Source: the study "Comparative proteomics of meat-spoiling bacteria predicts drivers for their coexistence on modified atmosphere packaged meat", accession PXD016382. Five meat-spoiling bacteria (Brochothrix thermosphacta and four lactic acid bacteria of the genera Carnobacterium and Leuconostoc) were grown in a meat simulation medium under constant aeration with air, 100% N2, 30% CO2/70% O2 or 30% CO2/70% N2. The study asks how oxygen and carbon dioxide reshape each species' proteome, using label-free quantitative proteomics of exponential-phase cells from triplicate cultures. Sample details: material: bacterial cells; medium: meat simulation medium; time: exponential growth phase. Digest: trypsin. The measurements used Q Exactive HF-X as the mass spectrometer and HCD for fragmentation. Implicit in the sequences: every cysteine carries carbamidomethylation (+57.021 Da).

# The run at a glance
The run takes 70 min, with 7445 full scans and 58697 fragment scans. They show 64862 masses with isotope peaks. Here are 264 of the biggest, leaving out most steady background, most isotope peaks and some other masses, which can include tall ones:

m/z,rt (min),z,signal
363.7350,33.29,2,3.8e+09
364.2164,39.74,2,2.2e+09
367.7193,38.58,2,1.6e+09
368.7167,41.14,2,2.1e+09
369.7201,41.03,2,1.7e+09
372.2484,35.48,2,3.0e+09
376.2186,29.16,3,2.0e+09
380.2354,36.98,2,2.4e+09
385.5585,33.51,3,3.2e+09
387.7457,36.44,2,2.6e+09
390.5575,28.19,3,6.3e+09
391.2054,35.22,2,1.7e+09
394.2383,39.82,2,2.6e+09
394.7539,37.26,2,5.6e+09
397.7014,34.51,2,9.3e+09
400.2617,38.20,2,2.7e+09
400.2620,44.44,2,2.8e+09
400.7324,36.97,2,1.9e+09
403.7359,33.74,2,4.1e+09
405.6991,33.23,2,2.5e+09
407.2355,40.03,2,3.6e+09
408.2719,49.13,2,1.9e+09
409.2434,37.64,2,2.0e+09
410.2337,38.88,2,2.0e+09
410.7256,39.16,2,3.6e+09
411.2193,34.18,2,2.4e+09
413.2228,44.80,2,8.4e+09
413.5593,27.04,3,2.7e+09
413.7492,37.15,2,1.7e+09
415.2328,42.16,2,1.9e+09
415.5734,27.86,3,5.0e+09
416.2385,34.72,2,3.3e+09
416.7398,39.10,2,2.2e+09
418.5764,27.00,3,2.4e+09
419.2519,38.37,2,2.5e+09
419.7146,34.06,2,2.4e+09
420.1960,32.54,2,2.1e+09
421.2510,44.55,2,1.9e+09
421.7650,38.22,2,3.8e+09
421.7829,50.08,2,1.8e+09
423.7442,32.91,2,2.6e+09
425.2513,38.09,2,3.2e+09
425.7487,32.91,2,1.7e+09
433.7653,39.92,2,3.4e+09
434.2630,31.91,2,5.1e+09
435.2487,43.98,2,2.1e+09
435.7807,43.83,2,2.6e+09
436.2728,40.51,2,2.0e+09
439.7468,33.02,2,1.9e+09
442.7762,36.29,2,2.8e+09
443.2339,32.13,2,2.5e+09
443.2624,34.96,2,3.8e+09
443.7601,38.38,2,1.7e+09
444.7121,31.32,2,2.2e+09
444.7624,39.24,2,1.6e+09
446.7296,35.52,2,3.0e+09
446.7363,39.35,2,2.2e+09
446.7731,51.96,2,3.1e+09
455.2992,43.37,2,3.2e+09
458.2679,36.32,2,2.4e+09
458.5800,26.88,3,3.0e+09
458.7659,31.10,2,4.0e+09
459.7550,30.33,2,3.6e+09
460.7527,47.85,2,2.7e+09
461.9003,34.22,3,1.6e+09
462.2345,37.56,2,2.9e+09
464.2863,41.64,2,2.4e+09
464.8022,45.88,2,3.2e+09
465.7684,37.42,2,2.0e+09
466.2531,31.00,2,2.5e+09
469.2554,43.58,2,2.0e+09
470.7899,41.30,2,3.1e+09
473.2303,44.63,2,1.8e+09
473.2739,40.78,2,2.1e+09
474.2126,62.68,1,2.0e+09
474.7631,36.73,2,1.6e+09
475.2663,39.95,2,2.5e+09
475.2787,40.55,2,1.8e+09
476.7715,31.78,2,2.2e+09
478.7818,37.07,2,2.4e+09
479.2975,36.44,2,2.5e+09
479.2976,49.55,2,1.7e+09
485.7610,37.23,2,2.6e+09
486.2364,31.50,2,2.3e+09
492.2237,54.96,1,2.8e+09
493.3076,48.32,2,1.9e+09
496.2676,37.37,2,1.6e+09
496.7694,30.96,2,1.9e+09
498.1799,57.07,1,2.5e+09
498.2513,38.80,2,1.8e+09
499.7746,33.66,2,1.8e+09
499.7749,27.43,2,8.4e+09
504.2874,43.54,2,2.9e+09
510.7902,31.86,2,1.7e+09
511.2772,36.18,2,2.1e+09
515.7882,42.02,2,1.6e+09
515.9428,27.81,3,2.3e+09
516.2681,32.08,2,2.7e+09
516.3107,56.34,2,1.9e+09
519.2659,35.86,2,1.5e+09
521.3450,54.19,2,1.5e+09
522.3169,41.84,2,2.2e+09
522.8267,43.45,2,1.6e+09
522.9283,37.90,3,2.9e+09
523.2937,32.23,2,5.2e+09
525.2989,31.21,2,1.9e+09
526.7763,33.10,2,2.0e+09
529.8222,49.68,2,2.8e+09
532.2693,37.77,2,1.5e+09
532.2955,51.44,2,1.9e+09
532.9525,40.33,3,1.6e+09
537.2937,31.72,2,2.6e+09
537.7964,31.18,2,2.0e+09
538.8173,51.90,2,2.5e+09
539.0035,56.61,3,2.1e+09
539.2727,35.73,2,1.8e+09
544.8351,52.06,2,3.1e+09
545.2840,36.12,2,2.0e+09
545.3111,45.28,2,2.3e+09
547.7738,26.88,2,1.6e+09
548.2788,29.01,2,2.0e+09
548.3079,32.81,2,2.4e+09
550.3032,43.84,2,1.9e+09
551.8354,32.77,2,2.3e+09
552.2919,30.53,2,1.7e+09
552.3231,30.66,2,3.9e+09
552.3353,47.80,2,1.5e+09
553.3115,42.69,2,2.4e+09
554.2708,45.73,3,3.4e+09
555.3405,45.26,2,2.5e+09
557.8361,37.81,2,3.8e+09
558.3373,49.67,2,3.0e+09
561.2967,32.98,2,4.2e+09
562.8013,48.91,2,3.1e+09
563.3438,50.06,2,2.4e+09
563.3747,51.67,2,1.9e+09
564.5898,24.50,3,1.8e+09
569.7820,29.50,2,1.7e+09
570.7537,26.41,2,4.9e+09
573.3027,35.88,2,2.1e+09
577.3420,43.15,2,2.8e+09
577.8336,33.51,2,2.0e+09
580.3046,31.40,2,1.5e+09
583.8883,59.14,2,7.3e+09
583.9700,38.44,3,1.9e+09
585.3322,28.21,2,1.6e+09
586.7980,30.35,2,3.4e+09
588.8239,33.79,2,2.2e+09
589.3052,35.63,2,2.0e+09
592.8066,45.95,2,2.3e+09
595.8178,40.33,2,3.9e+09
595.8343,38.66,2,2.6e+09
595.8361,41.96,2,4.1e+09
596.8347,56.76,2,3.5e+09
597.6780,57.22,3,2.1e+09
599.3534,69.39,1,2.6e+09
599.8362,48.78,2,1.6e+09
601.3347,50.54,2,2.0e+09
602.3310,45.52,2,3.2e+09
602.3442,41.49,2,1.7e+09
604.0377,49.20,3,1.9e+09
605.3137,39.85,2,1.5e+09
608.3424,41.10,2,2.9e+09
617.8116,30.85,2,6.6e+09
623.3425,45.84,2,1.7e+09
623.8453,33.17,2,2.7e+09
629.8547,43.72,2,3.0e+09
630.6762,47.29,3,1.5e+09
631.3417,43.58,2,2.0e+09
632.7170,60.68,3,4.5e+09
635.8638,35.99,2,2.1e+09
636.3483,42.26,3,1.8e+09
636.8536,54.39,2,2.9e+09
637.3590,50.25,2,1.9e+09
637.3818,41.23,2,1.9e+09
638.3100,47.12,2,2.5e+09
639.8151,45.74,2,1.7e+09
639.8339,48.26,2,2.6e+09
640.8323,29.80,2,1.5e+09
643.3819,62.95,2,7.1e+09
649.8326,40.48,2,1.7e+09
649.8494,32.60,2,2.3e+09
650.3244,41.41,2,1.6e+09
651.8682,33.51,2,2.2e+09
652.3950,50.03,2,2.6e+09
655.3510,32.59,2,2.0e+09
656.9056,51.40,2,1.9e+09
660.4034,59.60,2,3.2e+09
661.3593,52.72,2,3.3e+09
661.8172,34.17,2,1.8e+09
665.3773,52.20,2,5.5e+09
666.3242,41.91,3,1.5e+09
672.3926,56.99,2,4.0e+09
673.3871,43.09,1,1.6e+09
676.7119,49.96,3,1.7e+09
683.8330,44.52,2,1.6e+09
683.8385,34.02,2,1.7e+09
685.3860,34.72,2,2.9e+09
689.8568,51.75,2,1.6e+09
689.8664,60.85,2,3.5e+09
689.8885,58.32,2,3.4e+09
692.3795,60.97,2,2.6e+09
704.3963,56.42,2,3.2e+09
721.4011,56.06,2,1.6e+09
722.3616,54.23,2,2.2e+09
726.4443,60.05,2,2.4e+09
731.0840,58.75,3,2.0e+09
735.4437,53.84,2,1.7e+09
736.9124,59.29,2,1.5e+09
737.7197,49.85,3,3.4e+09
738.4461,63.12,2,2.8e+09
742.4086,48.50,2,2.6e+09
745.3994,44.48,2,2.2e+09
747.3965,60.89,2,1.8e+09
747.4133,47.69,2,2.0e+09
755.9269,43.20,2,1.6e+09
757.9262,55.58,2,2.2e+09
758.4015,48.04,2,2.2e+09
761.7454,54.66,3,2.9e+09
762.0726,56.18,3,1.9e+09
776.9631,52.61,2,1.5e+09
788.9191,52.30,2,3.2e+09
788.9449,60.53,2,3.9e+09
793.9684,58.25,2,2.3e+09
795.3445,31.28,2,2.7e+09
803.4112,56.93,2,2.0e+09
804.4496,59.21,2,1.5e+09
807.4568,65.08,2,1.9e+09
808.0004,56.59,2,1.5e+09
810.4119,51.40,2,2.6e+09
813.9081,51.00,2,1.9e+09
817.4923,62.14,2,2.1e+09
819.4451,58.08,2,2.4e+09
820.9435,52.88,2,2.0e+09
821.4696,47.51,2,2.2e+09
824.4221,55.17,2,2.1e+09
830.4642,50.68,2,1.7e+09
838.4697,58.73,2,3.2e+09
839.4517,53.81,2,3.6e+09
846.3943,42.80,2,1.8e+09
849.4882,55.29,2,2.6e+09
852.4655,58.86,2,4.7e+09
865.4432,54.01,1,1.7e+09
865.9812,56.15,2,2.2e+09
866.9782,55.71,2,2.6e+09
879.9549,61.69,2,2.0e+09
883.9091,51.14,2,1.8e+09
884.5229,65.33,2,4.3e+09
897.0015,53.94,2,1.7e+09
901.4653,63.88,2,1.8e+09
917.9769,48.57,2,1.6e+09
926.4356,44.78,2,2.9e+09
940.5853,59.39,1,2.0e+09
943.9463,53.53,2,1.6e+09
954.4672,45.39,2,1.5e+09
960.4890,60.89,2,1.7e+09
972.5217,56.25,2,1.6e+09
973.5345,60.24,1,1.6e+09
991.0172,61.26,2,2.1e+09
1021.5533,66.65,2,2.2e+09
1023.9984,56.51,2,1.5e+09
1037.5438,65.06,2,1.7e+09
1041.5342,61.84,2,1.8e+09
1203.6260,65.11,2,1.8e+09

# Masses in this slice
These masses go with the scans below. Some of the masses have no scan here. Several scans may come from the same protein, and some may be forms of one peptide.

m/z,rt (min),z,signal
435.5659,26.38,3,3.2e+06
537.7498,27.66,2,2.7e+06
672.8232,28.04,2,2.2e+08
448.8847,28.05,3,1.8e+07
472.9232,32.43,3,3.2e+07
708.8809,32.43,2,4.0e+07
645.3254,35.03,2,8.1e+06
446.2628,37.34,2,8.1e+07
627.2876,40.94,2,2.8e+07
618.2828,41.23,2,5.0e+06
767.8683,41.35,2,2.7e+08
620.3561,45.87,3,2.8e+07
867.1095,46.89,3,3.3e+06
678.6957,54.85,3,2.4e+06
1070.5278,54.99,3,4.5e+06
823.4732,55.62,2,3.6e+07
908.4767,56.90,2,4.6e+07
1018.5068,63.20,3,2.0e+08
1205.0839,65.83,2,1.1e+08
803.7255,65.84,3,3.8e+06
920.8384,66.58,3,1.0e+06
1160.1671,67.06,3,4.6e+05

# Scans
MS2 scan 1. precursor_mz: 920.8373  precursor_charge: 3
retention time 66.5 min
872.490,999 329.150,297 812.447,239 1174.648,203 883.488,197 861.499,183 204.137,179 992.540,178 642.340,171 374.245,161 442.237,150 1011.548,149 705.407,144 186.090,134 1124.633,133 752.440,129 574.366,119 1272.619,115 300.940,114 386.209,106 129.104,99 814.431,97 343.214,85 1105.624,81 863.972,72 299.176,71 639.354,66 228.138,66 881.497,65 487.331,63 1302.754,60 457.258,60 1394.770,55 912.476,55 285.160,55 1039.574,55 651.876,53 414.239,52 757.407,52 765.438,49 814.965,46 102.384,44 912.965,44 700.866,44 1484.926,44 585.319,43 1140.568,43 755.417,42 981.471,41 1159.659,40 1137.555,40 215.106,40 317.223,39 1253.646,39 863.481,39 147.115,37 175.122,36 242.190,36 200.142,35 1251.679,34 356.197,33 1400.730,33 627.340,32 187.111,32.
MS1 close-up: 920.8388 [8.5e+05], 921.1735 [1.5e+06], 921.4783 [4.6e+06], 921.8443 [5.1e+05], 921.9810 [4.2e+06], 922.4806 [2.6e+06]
First choice: ANISPESVDQVILGNVLQAGLGQNPAR, firm, 99%
Protein: acetyl-CoA C-acetyltransferase (mevB, A0A1D2KQ86)
Annotated peaks: 812.447 (y(8)); 883.488 (y(9)); 642.340 (y(6)); 442.237 (VDQV internal); 1011.548 (y(10)); 186.090 (b(2)); 1124.633 (y(11)); 386.209 (b(4)); 343.214 (y(3)); 299.176 (b(3)); 228.138 (GLG internal); 457.258 (y(4)); 1394.770 (y(14)); 285.160 (LGN internal); 585.319 (y(5)); 1140.568 (b(11)); 1253.646 (b(12)); 175.122 (y(1)); 356.197 (GLGQ internal)

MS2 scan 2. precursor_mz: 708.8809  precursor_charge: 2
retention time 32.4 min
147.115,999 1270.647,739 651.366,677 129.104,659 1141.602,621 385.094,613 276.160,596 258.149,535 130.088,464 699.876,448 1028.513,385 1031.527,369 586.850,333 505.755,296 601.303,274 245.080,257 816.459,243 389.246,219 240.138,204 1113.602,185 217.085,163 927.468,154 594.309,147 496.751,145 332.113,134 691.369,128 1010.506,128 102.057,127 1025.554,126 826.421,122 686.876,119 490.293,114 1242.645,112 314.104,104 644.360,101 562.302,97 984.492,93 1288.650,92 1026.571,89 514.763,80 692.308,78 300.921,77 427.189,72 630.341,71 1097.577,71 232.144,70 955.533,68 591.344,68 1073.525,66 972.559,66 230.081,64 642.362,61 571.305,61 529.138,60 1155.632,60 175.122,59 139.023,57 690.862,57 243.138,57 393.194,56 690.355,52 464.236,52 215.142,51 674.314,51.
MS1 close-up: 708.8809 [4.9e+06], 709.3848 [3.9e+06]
First choice: DESIRPQTTLEK, firm, 99%
Protein: acetyl-CoA C-acetyltransferase (mevB, A0A1D2KQ86)
Annotated peaks: 147.115 (y(1)); 1270.647 (b(11)); 651.366 (y(11)(2+)); 129.104 (y(1)-18); 1141.602 (b(10)); 276.160 (y(2)); 258.149 (y(2)-18); 130.088 (y(1)-17); 699.876 (p-18(2+)); 1028.513 (b(9)); 586.850 (y(10)(2+)); 505.755 (b(9)-18(2+)); 601.303 (b(5)); 245.080 (b(2)); 816.459 (y(7)); 389.246 (y(3)); 1113.602 (a(10)); 217.085 (a(2)); 927.468 (b(8)); 332.113 (b(3)); 1010.506 (b(9)-18); 102.057 (immonium E); 826.421 (b(7)); 490.293 (y(4)); 1242.645 (a(11)); 314.104 (b(3)-18); 562.302 (b(10)-18(2+)); 514.763 (b(9)(2+)); 427.189 (b(4)-18); 955.533 (y(8)-17); 591.344 (y(5)); 972.559 (y(8)); 642.362 (y(11)-18(2+)); 571.305 (b(10)(2+)); 243.138 (LE internal); 464.236 (b(8)(2+)); 215.142 (TL internal)

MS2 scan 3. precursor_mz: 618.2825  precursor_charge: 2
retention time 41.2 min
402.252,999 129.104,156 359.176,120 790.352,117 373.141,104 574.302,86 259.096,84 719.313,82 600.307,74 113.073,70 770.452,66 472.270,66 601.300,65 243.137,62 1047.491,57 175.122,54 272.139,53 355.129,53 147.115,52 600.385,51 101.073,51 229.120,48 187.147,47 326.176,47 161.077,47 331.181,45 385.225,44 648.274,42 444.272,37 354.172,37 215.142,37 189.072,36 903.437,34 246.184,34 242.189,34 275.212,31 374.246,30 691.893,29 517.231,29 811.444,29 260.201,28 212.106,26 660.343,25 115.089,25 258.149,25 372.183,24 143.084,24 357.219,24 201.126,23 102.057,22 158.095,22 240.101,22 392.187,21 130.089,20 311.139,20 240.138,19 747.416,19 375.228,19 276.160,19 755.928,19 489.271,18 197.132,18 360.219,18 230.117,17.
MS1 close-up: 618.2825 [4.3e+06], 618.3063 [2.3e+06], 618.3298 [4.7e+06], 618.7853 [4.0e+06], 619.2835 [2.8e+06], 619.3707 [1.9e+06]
First choice: GMGSLAAMEN[Ammonia-loss]GSK, speculative, 35%
Protein: Inosine-5'-monophosphate dehydrogenase (guaB, A0A1D2KFH5), if the peptide is right
Annotated peaks: 129.104 (y(1)-18); 790.352 (y(8)); 719.313 (y(7)); 1047.491 (y(11)); 147.115 (y(1)); 161.077 (a(2)); 648.274 (y(6)); 189.072 (b(2)); 903.437 (y(9)); 517.231 (y(5)); 102.057 (immonium E); 130.089 (y(1)-17)

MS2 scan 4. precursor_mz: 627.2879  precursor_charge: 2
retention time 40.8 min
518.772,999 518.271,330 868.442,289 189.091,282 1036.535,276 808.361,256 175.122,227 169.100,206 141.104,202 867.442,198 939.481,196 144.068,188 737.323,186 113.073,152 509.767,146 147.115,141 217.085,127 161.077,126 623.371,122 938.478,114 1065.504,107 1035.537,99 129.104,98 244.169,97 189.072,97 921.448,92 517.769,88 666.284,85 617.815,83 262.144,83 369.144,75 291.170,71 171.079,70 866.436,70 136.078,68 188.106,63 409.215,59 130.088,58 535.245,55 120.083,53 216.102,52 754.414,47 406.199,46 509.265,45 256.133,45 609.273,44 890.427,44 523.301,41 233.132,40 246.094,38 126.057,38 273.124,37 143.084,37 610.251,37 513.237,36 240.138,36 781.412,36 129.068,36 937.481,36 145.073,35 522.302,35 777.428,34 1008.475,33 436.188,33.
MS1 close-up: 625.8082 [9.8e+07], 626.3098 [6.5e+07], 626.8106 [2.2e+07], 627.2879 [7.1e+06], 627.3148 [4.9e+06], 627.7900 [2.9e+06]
First choice: GMGSLAAMEN[Deamidated]GSK, firm, 99%
Protein: Inosine-5'-monophosphate dehydrogenase (guaB, A0A1D2KFH5)
Annotated peaks: 808.361 (y(8)); 737.323 (y(7)); 147.115 (y(1)); 161.077 (a(2)); 1065.504 (y(11)); 129.104 (y(1)-18); 189.072 (b(2)); 921.448 (y(9)); 666.284 (y(6)); 291.170 (y(3)); 130.088 (y(1)-17); 535.245 (y(5)); 406.199 (y(4)); 246.094 (b(3)); 1008.475 (y(10))

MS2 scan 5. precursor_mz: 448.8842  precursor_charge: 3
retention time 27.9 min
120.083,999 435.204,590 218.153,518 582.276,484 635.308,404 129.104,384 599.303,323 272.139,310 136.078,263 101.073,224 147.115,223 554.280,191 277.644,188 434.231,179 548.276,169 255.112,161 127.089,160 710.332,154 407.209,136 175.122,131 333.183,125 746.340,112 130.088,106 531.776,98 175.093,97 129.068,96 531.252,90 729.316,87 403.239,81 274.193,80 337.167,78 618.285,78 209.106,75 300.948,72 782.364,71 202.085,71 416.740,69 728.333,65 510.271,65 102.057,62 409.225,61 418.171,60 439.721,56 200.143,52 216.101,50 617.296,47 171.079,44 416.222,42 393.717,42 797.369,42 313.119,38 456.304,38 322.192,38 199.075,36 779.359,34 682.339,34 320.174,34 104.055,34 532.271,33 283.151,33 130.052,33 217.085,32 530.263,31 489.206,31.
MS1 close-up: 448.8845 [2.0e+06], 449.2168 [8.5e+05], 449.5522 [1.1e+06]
First choice: DRYFQSNTDAK, firm, 99%
Protein: Inosine-5'-monophosphate dehydrogenase (guaB, A0A1D2KFH5)
Annotated peaks: 120.083 (immonium F); 435.204 (b(3)); 218.153 (y(2)); 582.276 (b(4)); 635.308 (y(6)); 129.104 (y(1)-18); 272.139 (b(2)); 136.078 (immonium Y); 101.073 (immonium Q); 147.115 (y(1)); 554.280 (a(4)); 434.231 (y(4)); 548.276 (y(5)); 255.112 (b(2)-17); 710.332 (b(5)); 407.209 (a(3)); 333.183 (y(3)); 746.340 (y(7)-17); 130.088 (y(1)-17); 531.252 (y(5)-17); 618.285 (y(6)-17); 209.106 (y(4)-17(2+)); 202.085 (SN internal); 200.143 (y(2)-18); 216.101 (QS internal); 617.296 (y(6)-18); 416.222 (y(4)-18); 797.369 (b(6)); 199.075 (TD-18 internal); 779.359 (b(6)-18); 682.339 (a(5)); 320.174 (RY internal); 217.085 (TD internal); 530.263 (y(5)-18)

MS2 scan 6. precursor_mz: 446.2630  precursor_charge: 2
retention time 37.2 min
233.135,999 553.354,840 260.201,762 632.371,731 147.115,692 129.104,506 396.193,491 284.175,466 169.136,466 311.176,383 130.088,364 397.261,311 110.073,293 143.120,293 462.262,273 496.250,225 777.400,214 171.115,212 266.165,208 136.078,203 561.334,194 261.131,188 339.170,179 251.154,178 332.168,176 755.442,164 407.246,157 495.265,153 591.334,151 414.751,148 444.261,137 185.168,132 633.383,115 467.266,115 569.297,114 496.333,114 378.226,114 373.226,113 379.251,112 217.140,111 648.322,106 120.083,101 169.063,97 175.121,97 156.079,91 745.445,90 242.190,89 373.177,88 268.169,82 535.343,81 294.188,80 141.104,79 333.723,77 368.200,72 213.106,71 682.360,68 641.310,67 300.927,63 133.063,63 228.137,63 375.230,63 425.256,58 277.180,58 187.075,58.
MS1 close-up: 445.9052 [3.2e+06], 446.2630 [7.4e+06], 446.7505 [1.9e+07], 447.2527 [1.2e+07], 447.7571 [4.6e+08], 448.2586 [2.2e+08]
First choice: [Gln->pyro-Glu]-QGGLGVIHK, firm, 99%
Protein: Inosine-5'-monophosphate dehydrogenase (guaB, A0A1D2KFH5)
Annotated peaks: 553.354 (y(5)); 147.115 (y(1)); 129.104 (y(1)-18); 396.193 (b(5)); 284.175 (y(2)); 311.176 (a(4)); 130.088 (y(1)-17); 397.261 (y(3)); 110.073 (immonium H); 266.165 (y(2)-18); 339.170 (b(4)); 407.246 (GVIH internal); 495.265 (b(6)); 467.266 (a(6)); 496.333 (y(4)); 379.251 (y(3)-18); 169.063 (b(2)); 333.723 (y(6)(2+)); 368.200 (a(5)); 228.137 (GGL internal); 277.180 (y(5)(2+))
Probably mixed in: M[Oxidation]IAVSDLK (2+, m/z 446.75): 260.201 (y(2)); 261.131 (b(2)); 332.168 (b(3)); 375.230 (y(3)); 462.262 (y(4)); 561.334 (y(5)); 632.371 (y(6))

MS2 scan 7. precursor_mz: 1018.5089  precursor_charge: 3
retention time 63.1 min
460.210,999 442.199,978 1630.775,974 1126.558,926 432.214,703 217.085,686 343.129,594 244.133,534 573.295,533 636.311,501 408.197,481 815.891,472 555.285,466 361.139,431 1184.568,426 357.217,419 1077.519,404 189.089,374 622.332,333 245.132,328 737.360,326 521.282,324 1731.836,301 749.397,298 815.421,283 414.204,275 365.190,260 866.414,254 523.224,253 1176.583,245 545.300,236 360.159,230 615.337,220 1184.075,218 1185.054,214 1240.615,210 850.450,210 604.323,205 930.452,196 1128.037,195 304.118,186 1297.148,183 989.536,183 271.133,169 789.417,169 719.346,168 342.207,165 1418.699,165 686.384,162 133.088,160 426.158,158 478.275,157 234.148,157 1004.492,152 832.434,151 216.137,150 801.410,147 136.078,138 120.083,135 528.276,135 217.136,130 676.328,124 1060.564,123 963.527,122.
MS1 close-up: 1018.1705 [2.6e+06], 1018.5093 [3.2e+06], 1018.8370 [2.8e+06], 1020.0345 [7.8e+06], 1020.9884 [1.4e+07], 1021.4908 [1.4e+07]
First choice: SESGVIIDPFYLTPDNQVFDAEHLMSK picked at isotope +1, firm, 99%
Protein: Inosine-5'-monophosphate dehydrogenase (guaB, A0A1D2KFH5)
Annotated peaks: 460.210 (b(5)); 442.199 (b(5)-18); 1630.775 (y(14)); 1126.558 (y(19)(2+)); 432.214 (a(5)); 217.085 (b(2)); 343.129 (b(4)-18); 244.133 (SGV internal); 573.295 (b(6)); 408.197 (PFY internal); 815.891 (y(14)(2+)); 555.285 (b(6)-18); 361.139 (b(4)); 1184.568 (y(20)(2+) iso1); 357.217 (SGVI internal); 1077.519 (y(9)); 189.089 (a(2)); 622.332 (PFYLT internal); 245.132 (PF internal); 521.282 (PFYL internal); 1731.836 (b(16)-17); 815.421 (y(7)); 365.190 (y(3)); 866.414 (y(15)(2+)); 523.224 (DPFY internal); 1176.583 (y(10)); 545.300 (a(6)); 360.159 (DPF internal); 615.337 (y(5)); 1184.075 (y(20)(2+)); 1240.615 (y(21)(2+)); 930.452 (y(8)); 304.118 (b(3)); 1297.148 (y(22)(2+)); 342.207 (IID internal); 1418.699 (y(12)); 686.384 (b(7)); 478.275 (y(4)); 234.148 (y(2)); 1004.492 (y(17)(2+)); 216.137 (y(2)-18); 801.410 (b(8)); 136.078 (immonium Y); 120.083 (immonium F); 217.136 (PF-28 internal)

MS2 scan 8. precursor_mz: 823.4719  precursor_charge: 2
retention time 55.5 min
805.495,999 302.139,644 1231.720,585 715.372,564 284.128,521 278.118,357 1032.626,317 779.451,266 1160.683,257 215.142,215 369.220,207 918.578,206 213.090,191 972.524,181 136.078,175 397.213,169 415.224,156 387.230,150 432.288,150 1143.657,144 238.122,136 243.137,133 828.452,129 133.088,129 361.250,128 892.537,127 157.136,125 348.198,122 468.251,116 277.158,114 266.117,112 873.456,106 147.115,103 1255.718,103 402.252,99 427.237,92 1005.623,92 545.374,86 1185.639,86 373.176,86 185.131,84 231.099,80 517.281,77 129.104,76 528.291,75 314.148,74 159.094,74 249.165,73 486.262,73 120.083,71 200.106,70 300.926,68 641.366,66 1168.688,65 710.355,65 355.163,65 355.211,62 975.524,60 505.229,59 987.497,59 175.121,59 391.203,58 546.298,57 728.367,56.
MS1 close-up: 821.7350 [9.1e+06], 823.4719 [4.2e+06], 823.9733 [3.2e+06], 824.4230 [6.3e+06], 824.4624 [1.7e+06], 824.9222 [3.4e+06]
First choice: ETAIAQNIPYLATIK, firm, 99%
Protein: acetyl-CoA C-acetyltransferase (mevB, A0A1D2KQ86)
Annotated peaks: 805.495 (y(7)); 302.139 (b(3)); 1231.720 (y(11)); 284.128 (b(3)-18); 1032.626 (y(9)); 1160.683 (y(10)); 215.142 (TI internal); 918.578 (y(8)); 213.090 (b(2)-18); 136.078 (immonium Y); 397.213 (b(4)-18); 415.224 (b(4)); 387.230 (a(4)); 432.288 (y(4)); 1143.657 (y(10)-17); 361.250 (y(3)); 157.136 (AI-28 internal); 348.198 (YLA internal); 468.251 (b(5)-18); 277.158 (YL internal); 147.115 (y(1)); 427.237 (IAQN internal); 545.374 (y(5)); 185.131 (AI internal); 231.099 (b(2)); 129.104 (y(1)-18); 314.148 (AQN internal); 249.165 (YL-28 internal); 486.262 (b(5)); 200.106 (AQ internal); 710.355 (b(7)-18); 546.298 (PYLAT internal); 728.367 (b(7))
Probably mixed in: EILDDSFIPIDNEK (2+, m/z 824.42): 243.137 (b(2)); 505.229 (y(4)); 715.372 (y(6)); 828.452 (y(7)); 975.524 (y(8))

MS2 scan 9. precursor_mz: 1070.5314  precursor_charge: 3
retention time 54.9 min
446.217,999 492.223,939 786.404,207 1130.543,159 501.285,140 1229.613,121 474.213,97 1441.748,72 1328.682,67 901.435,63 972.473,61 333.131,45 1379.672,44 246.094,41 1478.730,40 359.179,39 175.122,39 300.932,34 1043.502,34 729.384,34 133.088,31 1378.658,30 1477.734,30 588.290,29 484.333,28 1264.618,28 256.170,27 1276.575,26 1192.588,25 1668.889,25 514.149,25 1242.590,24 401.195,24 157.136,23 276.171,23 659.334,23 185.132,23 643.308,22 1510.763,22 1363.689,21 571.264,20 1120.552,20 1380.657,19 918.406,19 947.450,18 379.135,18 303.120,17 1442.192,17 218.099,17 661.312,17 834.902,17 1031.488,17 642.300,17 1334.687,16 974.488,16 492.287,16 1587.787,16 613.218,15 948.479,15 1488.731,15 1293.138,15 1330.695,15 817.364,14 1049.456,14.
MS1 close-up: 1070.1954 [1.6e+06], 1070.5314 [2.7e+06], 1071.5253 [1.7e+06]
First choice: AIAAGGN[Deamidated]AVMLGSMLAGTDESPGDTEIYQGRR, speculative, 30%; alternatively AIAAGGNAVMLGSMLAGTDESPGDTEIYQGRR picked at isotope +1, speculative, 20%
Protein: Inosine-5'-monophosphate dehydrogenase (guaB, A0A1D2KFH5), if the peptide is right
Annotated peaks for the leading candidate: 175.122 (y(1)); 1477.734 (y(29)(2+)); 256.170 (b(3)); 1242.590 (y(23)(2+)); 157.136 (a(2)); 185.132 (b(2)); 1120.552 (y(9)-17); 1442.192 (y(28)(2+)); 974.488 (y(18)-17(2+)); 1587.787 (b(18))

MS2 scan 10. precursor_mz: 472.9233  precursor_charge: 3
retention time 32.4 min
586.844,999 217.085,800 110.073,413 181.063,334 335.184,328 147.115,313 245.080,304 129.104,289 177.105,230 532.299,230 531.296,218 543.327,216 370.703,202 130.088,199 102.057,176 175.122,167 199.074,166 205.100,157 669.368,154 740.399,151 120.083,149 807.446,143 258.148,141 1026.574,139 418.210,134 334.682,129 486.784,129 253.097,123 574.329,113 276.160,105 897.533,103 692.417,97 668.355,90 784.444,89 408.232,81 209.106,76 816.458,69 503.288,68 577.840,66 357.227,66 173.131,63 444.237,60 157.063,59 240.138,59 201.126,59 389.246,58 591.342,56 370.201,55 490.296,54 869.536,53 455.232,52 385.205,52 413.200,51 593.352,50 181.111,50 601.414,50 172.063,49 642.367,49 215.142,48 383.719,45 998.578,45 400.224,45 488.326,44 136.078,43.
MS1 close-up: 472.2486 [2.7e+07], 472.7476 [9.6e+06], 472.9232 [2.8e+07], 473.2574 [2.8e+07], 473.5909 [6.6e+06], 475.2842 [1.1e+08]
The same neutral mass as scan 2, at another charge and at about the same time. The peaks in common include that scan's b(2), y(1), y(2), y(3), y(4), y(5), y(7) and y(10)(2+).
First choice: DESIRPQTTLEK, firm, 99%
Protein: acetyl-CoA C-acetyltransferase (mevB, A0A1D2KQ86)
Annotated peaks: 586.844 (y(10)(2+)); 217.085 (a(2)); 147.115 (y(1)); 245.080 (b(2)); 129.104 (y(1)-18); 543.327 (y(9)(2+)); 130.088 (y(1)-17); 102.057 (immonium E); 258.148 (y(2)-18); 486.784 (y(8)(2+)); 276.160 (y(2)); 816.458 (y(7)); 577.840 (y(10)-18(2+)); 357.227 (SIR internal); 389.246 (y(3)); 591.342 (y(5)); 490.296 (y(4)); 455.232 (b(8)-18(2+)); 642.367 (y(11)-18(2+))

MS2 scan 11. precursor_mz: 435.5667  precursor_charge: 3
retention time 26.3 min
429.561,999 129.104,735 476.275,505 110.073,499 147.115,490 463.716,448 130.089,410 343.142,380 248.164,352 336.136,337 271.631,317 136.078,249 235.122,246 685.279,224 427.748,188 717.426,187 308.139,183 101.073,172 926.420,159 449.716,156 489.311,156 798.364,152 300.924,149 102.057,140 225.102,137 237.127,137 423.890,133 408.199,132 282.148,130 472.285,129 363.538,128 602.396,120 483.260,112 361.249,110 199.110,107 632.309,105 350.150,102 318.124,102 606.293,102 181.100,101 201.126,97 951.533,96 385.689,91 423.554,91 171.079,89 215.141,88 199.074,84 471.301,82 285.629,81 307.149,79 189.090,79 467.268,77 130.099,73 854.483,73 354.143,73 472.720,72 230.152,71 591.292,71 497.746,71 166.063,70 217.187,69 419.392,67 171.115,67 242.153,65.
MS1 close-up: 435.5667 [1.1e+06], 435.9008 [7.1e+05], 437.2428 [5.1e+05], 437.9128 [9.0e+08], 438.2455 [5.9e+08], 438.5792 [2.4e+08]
First choice: ESHPHDIQITK, firm, 99%
Protein: Inosine-5'-monophosphate dehydrogenase (guaB, A0A1D2KFH5)
Annotated peaks: 429.561 (p-18(3+)); 129.104 (y(1)-18); 476.275 (y(8)(2+)); 110.073 (immonium H); 147.115 (y(1)); 463.716 (b(8)-18(2+)); 130.089 (y(1)-17); 343.142 (b(6)-18(2+)); 248.164 (y(2)); 336.136 (b(3)-18); 235.122 (HP internal); 685.279 (b(6)-18); 427.748 (y(7)(2+)); 717.426 (y(6)); 101.073 (immonium Q); 926.420 (b(8)-18); 489.311 (y(4)); 798.364 (b(7)-18); 102.057 (a(1)); 225.102 (SH internal); 472.285 (y(4)-17); 363.538 (y(9)(3+)); 602.396 (y(5)); 361.249 (y(3)); 350.150 (PHD internal); 951.533 (y(8)); 215.141 (IT internal); 199.074 (b(2)-18); 471.301 (y(4)-18); 285.629 (b(5)-18(2+)); 189.090 (a(2)); 467.268 (y(8)-18(2+)); 854.483 (y(7)); 354.143 (b(3)); 472.720 (b(8)(2+)); 230.152 (y(2)-18); 242.153 (IQ internal)

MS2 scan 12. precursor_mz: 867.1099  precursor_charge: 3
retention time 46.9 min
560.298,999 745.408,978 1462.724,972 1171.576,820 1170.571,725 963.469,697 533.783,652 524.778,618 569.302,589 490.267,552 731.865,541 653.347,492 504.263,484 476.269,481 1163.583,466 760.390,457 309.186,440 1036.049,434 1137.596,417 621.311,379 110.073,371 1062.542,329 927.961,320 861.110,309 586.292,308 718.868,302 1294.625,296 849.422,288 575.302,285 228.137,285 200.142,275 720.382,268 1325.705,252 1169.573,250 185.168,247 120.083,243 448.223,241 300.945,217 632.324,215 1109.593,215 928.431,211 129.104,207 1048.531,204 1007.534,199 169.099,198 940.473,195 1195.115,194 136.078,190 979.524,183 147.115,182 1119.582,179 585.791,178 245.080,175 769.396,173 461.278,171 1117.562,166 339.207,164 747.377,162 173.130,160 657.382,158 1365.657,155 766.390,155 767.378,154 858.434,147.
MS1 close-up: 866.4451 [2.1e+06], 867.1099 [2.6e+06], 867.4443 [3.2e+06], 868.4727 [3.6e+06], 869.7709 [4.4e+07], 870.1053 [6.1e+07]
First choice: [Gln->pyro-Glu]-QAAIHAGIPHSAPAMTVNEVCGSGLK, firm, 99%
Protein: acetyl-CoA C-acetyltransferase (mevB, A0A1D2KQ86)
Annotated peaks: 560.298 (b(12)-18(2+)); 745.408 (b(8)); 1462.724 (y(14)); 1170.571 (b(24)(2+)); 963.469 (y(9)); 533.783 (b(11)(2+)); 524.778 (b(11)-18(2+)); 569.302 (b(12)(2+)); 490.267 (b(10)(2+)); 731.865 (y(14)(2+)); 653.347 (b(14)(2+)); 504.263 (b(5)); 476.269 (a(5)); 1163.583 (y(11)); 760.390 (b(16)-18(2+)); 1137.596 (b(12)); 621.311 (y(6)); 110.073 (immonium H); 1062.542 (y(10)); 927.961 (y(18)(2+)); 861.110 (p-18(3+)); 718.868 (b(15)(2+)); 1294.625 (y(12)); 849.422 (y(8)); 575.302 (b(6)); 720.382 (y(7)); 632.324 (b(7)); 1109.593 (a(12)); 129.104 (y(1)-18); 1048.531 (y(21)(2+)); 169.099 (AP internal); 940.473 (b(19)(2+)); 979.524 (b(10)); 147.115 (y(1)); 1119.582 (b(12)-18); 769.396 (b(16)(2+)); 461.278 (y(5)); 339.207 (AGIP internal); 1365.657 (y(13)); 767.378 (y(15)(2+))

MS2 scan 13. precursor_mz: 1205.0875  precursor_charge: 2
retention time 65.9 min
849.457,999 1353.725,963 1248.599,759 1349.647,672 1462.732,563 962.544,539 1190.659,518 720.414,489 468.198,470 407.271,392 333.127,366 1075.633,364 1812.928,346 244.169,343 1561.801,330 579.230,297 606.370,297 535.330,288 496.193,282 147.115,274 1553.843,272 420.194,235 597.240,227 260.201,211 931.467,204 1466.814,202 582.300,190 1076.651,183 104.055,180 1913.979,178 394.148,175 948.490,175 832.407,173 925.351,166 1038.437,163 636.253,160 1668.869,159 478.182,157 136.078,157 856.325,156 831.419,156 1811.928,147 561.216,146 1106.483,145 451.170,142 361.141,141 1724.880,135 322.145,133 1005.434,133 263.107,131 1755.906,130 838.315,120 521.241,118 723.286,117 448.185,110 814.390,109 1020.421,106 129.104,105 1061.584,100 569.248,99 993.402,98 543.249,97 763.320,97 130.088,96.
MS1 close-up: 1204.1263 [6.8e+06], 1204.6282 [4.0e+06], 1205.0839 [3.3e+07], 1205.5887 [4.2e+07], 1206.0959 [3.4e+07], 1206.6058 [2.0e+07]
First choice: SGMGYTGSDSIYDLIENAQFIK, firm, 99%
Protein: Inosine-5'-monophosphate dehydrogenase (guaB, A0A1D2KFH5)
Annotated peaks: 849.457 (y(7)); 1353.725 (y(11)); 962.544 (y(8)); 1190.659 (y(10)); 720.414 (y(6)); 468.198 (a(5)); 407.271 (y(3)); 333.127 (b(4)); 1075.633 (y(9)); 1812.928 (y(16)); 579.230 (b(6)-18); 606.370 (y(5)); 535.330 (y(4)); 496.193 (b(5)); 147.115 (y(1)); 1553.843 (y(13)); 597.240 (b(6)); 260.201 (y(2)); 1466.814 (y(12)); 104.055 (immonium M); 1913.979 (y(17)); 948.490 (y(17)-18(2+)); 925.351 (b(10)-18); 1038.437 (b(11)-18); 636.253 (b(7)-18); 1668.869 (y(14)); 478.182 (b(5)-18); 136.078 (immonium Y); 856.325 (b(9)); 361.141 (TGSD internal); 322.145 (GYT internal); 1755.906 (y(15)); 838.315 (b(9)-18); 723.286 (b(8)-18); 129.104 (y(1)-18); 569.248 (a(6)); 130.088 (y(1)-17)
Probably mixed in: LGVNNTSYVITPEEFMEELPK (2+, m/z 1205.62): 244.169 (y(2)); 1061.584 (b(10)); 1248.599 (y(10)); 1349.647 (y(11)); 1462.732 (y(12)); 1561.801 (y(13)); 1724.880 (y(14))

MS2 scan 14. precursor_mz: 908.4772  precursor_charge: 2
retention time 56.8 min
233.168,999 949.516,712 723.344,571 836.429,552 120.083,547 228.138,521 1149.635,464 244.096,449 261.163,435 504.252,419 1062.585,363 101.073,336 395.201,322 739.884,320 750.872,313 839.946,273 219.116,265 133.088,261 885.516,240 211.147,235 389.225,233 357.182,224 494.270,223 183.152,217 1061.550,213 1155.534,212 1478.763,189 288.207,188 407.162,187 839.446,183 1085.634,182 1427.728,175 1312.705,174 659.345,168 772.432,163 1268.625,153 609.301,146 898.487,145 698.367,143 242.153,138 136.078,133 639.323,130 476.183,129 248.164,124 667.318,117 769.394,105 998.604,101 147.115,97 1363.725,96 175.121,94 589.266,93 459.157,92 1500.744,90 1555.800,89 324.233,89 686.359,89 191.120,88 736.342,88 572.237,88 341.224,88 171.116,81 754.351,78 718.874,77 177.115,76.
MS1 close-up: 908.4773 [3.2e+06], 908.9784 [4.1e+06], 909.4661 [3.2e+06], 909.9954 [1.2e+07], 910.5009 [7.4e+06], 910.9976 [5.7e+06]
First choice: FIQDYSILINDVM[Oxidation]TK, firm, 99%
Protein: Inosine-5'-monophosphate dehydrogenase (guaB, A0A1D2KFH5)
Annotated peaks: 233.168 (a(2)); 949.516 (y(8)); 723.344 (y(6)); 836.429 (y(7)); 120.083 (immonium F); 228.138 (IN internal); 1149.635 (y(10)); 244.096 (QD internal); 261.163 (b(2)); 504.252 (b(4)); 101.073 (immonium Q); 395.201 (y(3)); 885.516 (y(8)-64); 389.225 (b(3)); 357.182 (IQD internal); 494.270 (y(4)); 407.162 (QDY internal); 1085.634 (y(10)-64); 1427.728 (y(12)); 1312.705 (y(11)); 659.345 (y(6)-64); 772.432 (y(7)-64); 609.301 (y(5)); 242.153 (IQ internal); 136.078 (immonium Y); 639.323 (a(5)); 248.164 (y(2)); 667.318 (b(5)); 769.394 (y(13)-18(2+)); 998.604 (y(9)-64); 147.115 (y(1)); 1363.725 (y(12)-64); 1555.800 (y(13)); 736.342 (b(6)-18); 341.224 (LIN internal); 754.351 (b(6))

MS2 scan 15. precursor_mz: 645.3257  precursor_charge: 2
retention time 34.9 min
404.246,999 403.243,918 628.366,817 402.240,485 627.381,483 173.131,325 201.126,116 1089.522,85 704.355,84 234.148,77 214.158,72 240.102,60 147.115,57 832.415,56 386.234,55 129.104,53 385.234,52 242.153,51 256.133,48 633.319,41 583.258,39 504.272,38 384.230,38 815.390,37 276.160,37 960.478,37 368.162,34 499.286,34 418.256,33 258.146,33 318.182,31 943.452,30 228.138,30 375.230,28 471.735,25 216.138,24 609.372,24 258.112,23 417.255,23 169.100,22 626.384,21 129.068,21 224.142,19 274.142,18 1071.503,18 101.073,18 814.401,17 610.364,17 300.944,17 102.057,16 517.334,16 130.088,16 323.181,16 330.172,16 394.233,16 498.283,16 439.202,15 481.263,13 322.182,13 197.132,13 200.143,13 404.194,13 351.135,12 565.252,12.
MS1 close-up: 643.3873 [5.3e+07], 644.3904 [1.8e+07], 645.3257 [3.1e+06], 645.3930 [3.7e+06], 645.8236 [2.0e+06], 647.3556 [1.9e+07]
First choice: SIEQQAEEVEK, firm, 99%
Protein: Inosine-5'-monophosphate dehydrogenase (guaB, A0A1D2KFH5)
Annotated peaks: 173.131 (a(2)); 201.126 (b(2)); 1089.522 (y(9)); 704.355 (y(6)); 147.115 (y(1)); 832.415 (y(7)); 129.104 (y(1)-18); 633.319 (y(5)); 504.272 (y(4)); 815.390 (y(7)-17); 276.160 (y(2)); 960.478 (y(8)); 258.146 (y(2)-18); 943.452 (y(8)-17); 375.230 (y(3)); 471.735 (y(8)-18(2+)); 1071.503 (y(9)-18); 101.073 (immonium Q); 814.401 (y(7)-18); 102.057 (immonium E); 130.088 (y(1)-17); 330.172 (b(3))

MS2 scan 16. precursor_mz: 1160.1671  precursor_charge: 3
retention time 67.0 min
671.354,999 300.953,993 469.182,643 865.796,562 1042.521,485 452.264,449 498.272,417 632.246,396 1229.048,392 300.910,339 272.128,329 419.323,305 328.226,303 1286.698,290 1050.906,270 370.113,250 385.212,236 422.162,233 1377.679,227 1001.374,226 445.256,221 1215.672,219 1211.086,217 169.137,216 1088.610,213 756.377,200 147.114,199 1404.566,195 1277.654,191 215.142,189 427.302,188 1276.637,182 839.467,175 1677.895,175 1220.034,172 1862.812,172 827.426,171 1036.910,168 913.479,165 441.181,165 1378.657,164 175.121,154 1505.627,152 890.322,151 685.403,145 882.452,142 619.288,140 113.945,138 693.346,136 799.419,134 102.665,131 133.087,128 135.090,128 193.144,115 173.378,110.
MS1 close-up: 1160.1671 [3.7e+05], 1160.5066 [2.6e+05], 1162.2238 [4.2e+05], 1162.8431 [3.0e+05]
First choice: no peptide assigned

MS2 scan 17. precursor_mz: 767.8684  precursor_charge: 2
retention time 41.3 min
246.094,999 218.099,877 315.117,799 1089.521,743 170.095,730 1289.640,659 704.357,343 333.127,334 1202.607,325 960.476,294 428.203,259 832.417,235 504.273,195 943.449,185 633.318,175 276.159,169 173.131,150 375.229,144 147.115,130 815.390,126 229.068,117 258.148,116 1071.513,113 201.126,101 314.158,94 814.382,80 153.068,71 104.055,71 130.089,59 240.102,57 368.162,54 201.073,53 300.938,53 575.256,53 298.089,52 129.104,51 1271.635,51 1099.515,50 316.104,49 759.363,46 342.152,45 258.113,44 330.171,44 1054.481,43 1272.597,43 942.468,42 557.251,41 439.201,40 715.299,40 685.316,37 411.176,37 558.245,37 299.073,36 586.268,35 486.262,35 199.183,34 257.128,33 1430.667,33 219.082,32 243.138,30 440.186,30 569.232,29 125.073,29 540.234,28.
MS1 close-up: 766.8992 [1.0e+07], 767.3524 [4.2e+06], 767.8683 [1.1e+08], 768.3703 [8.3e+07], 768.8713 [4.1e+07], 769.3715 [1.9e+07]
Against scan 15, this peptide measures about 245.09 Da heavier. The peaks in common include that scan's y(2), y(3), y(4), y(5), y(6), y(7), y(8) and y(9). Moved by the same mass: scan 15's b(3) to 575.256 (b(5) here).
First choice: NMSIEQQAEEVEK, firm, 99%
Protein: Inosine-5'-monophosphate dehydrogenase (guaB, A0A1D2KFH5)
Annotated peaks: 246.094 (b(2)); 218.099 (a(2)); 315.117 (b(3)-18); 1089.521 (y(9)); 1289.640 (y(11)); 704.357 (y(6)); 333.127 (b(3)); 1202.607 (y(10)); 960.476 (y(8)); 428.203 (b(4)-18); 832.417 (y(7)); 504.273 (y(4)); 943.449 (y(8)-17); 633.318 (y(5)); 276.159 (y(2)); 173.131 (SI-28 internal); 375.229 (y(3)); 147.115 (y(1)); 815.390 (y(7)-17); 229.068 (b(2)-17); 258.148 (y(2)-18); 1071.513 (y(9)-18); 201.126 (SI internal); 104.055 (immonium M); 130.089 (y(1)-17); 240.102 (EQ-18 internal); 201.073 (MS-18 internal); 575.256 (b(5)); 129.104 (y(1)-18); 1271.635 (y(11)-18); 316.104 (b(3)-17); 258.113 (EQ internal); 330.171 (SIE internal); 942.468 (y(8)-18); 557.251 (b(5)-18); 486.262 (y(4)-18); 257.128 (QQ internal); 219.082 (MS internal); 243.138 (IE internal)

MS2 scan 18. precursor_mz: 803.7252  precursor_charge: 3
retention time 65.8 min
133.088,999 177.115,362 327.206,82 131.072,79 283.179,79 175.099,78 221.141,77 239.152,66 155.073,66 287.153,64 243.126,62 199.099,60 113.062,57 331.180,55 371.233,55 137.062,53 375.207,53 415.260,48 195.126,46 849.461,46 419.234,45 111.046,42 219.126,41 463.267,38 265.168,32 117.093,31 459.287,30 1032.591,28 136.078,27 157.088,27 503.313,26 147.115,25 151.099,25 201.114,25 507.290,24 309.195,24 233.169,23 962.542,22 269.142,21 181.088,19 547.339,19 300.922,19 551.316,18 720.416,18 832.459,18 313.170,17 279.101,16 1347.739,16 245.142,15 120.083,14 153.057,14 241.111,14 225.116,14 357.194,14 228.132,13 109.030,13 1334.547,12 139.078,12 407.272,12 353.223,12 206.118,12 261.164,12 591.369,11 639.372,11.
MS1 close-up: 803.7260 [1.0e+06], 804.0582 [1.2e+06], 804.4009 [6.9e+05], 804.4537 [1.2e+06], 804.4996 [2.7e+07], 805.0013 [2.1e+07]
Same neutral mass as scan 13, at another charge and at about the same time. The peaks in common include scan 13's y(1), y(3), y(6), y(7) and y(8).
First choice: SGMGYTGSDSIYDLIENAQFIK, good, 90%
Protein: Inosine-5'-monophosphate dehydrogenase (guaB, A0A1D2KFH5)
Annotated peaks: 849.461 (y(7)); 136.078 (immonium Y); 147.115 (y(1)); 962.542 (y(8)); 720.416 (y(6)); 120.083 (immonium F); 1334.547 (b(13)); 407.272 (y(3))

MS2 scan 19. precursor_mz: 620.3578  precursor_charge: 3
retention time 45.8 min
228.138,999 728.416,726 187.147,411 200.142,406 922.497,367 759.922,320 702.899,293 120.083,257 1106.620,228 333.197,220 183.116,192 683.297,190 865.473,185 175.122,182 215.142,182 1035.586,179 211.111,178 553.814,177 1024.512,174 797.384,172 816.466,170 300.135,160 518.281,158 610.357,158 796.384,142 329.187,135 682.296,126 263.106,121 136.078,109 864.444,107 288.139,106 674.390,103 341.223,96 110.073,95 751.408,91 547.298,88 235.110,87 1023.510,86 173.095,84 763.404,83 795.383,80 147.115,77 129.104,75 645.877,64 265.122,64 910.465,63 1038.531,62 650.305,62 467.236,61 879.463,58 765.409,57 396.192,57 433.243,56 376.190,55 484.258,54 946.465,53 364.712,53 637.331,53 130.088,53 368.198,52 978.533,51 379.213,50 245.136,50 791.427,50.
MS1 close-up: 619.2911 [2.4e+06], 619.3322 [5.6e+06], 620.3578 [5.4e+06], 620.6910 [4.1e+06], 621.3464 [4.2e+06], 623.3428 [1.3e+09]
First choice: ININGGAIALGHPIGASGAR, firm, 99%
Protein: acetyl-CoA C-acetyltransferase (mevB, A0A1D2KQ86)
Annotated peaks: 228.138 (b(2)); 728.416 (y(8)); 200.142 (a(2)); 922.497 (y(10)); 759.922 (y(17)(2+)); 702.899 (y(16)(2+)); 1106.620 (y(12)); 865.473 (y(9)); 175.122 (y(1)); 1035.586 (y(11)); 211.111 (b(2)-17); 553.814 (y(12)(2+)); 816.466 (y(18)(2+)); 300.135 (NGGA internal); 518.281 (y(6)); 610.357 (y(13)(2+)); 329.187 (IGAS internal); 674.390 (y(15)(2+)); 341.223 (b(3)); 110.073 (immonium H); 751.408 (y(17)-17(2+)); 645.877 (y(14)(2+)); 433.243 (y(9)(2+)); 364.712 (y(8)(2+)); 379.213 (ALGH internal)

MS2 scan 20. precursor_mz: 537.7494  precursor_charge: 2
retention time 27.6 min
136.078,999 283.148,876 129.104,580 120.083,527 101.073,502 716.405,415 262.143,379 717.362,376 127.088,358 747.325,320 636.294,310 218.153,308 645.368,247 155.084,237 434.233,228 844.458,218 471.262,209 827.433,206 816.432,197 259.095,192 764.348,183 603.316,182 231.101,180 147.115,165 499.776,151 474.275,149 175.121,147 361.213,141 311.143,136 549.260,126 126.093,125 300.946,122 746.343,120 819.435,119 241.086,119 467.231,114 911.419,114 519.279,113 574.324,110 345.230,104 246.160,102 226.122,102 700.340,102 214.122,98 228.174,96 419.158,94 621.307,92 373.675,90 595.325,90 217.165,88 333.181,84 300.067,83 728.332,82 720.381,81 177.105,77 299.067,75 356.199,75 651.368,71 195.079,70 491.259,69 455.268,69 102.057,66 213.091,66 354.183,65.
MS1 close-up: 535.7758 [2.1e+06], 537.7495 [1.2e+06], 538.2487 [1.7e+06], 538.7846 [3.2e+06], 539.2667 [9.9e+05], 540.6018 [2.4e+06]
Relative to scan 5, this peptide measures about 270.15 Da lighter. Recurring here: that scan's y(1), y(2), y(3) and y(4).
First choice: YFQSN[Deamidated]TDAK, firm, 99%
Protein: Inosine-5'-monophosphate dehydrogenase (guaB, A0A1D2KFH5)
Annotated peaks: 136.078 (immonium Y); 283.148 (a(2)); 129.104 (y(1)-18); 120.083 (immonium F); 101.073 (immonium Q); 747.325 (y(7)-17); 636.294 (y(6)); 218.153 (y(2)); 434.233 (y(4)); 764.348 (y(7)); 147.115 (y(1)); 311.143 (b(2)); 549.260 (y(5)); 746.343 (y(7)-18); 911.419 (y(8)); 373.675 (y(7)-18(2+)); 333.181 (y(3))

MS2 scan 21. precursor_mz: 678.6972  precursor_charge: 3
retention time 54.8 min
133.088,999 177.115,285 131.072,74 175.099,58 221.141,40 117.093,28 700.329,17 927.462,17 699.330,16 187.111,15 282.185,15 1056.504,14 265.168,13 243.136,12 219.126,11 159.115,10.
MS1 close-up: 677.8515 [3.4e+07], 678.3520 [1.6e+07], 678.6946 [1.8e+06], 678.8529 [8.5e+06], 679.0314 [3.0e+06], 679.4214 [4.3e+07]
First choice: no peptide assigned

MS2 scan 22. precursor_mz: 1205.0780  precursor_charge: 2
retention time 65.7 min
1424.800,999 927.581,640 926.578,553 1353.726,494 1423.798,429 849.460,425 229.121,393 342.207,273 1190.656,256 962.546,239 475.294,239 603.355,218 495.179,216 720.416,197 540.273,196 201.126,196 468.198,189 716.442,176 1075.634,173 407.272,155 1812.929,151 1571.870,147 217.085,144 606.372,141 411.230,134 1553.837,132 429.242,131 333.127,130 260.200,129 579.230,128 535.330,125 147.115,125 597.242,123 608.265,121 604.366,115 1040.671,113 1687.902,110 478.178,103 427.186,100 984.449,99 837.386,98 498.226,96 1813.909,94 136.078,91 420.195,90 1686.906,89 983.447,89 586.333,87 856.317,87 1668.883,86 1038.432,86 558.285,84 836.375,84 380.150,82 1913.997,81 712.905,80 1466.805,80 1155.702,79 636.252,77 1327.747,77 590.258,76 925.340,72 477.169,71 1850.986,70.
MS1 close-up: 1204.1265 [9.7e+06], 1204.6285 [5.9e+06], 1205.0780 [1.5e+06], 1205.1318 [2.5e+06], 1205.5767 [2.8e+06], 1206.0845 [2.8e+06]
The same neutral mass as scan 18, in a different charge state and at about the same time. Shared peaks include that scan's y(1), y(3), y(6), y(7) and y(8).
First choice: SGMGYTGSDSIYDLIENAQFIK, good, 90%
Protein: Inosine-5'-monophosphate dehydrogenase (guaB, A0A1D2KFH5)
Annotated peaks: 1353.726 (y(11)); 849.460 (y(7)); 1190.656 (y(10)); 962.546 (y(8)); 720.416 (y(6)); 1075.634 (y(9)); 407.272 (y(3)); 1812.929 (y(16)); 606.372 (y(5)); 1553.837 (y(13)); 333.127 (b(4)); 260.200 (y(2)); 579.230 (b(6)-18); 535.330 (y(4)); 147.115 (y(1)); 597.242 (b(6)); 478.178 (b(5)-18); 136.078 (immonium Y); 856.317 (b(9)); 1668.883 (y(14)); 1038.432 (b(11)-18); 1913.997 (y(17)); 1466.805 (y(12)); 636.252 (b(7)-18); 925.340 (b(10)-18)
Probably mixed in: DLLSEYDFPGDDIPIIQGSALK (2+, m/z 1203.62): 229.121 (b(2)); 342.207 (b(3)); 429.242 (b(4)); 475.294 (y(5)); 558.285 (b(5)); 603.355 (y(6)); 716.442 (y(7)); 836.375 (b(7)); 926.578 (y(9)); 983.447 (b(8)); 1423.798 (y(14))

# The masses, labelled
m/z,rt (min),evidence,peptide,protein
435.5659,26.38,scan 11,ESHPHDIQITK,guaB
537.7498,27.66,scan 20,YFQSN[Deamidated]TDAK,guaB
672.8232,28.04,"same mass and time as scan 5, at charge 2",DRYFQSNTDAK,guaB
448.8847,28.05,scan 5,DRYFQSNTDAK,guaB
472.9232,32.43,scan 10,DESIRPQTTLEK,mevB
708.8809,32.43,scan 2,DESIRPQTTLEK,mevB
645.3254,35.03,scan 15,SIEQQAEEVEK,guaB
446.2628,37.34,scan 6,[Gln->pyro-Glu]-QGGLGVIHK,guaB
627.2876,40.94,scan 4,GMGSLAAMEN[Deamidated]GSK,guaB
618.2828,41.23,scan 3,GMGSLAAMEN[Ammonia-loss]GSK (only a guess),"guaB, if the peptide is right"
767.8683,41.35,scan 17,NMSIEQQAEEVEK,guaB
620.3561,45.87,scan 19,ININGGAIALGHPIGASGAR,mevB
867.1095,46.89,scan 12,[Gln->pyro-Glu]-QAAIHAGIPHSAPAMTVNEVCGSGLK,mevB
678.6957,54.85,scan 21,unlabelled,-
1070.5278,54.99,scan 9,AIAAGGN[Deamidated]AVMLGSMLAGTDESPGDTEIYQGRR (only a guess),"guaB, if the peptide is right"
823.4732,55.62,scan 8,ETAIAQNIPYLATIK,mevB
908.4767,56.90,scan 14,FIQDYSILINDVM[Oxidation]TK,guaB
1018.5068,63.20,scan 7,SESGVIIDPFYLTPDNQVFDAEHLMSK picked at isotope +1,guaB
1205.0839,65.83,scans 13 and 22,SGMGYTGSDSIYDLIENAQFIK,guaB
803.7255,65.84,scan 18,SGMGYTGSDSIYDLIENAQFIK,guaB
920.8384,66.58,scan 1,ANISPESVDQVILGNVLQAGLGQNPAR,mevB
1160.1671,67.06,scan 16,unlabelled,-

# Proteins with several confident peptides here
- Scans 1, 2, 8, 10, 12 and 19: 5 peptides of acetyl-CoA C-acetyltransferase (mevB, A0A1D2KQ86). These scans cover residues 41-93, 212-223, 258-272 and 333-352 of its 388 residues.
- Scans 4, 5, 6, 7, 11, 13, 14, 15, 17, 18, 20 and 22: 10 peptides of Inosine-5'-monophosphate dehydrogenase (guaB, A0A1D2KFH5). These scans cover residues 66-87, 91-117, 145-159, 390-413, 443-464 and 472-482 of its 491 residues. Scans 3 and 9 may belong here too.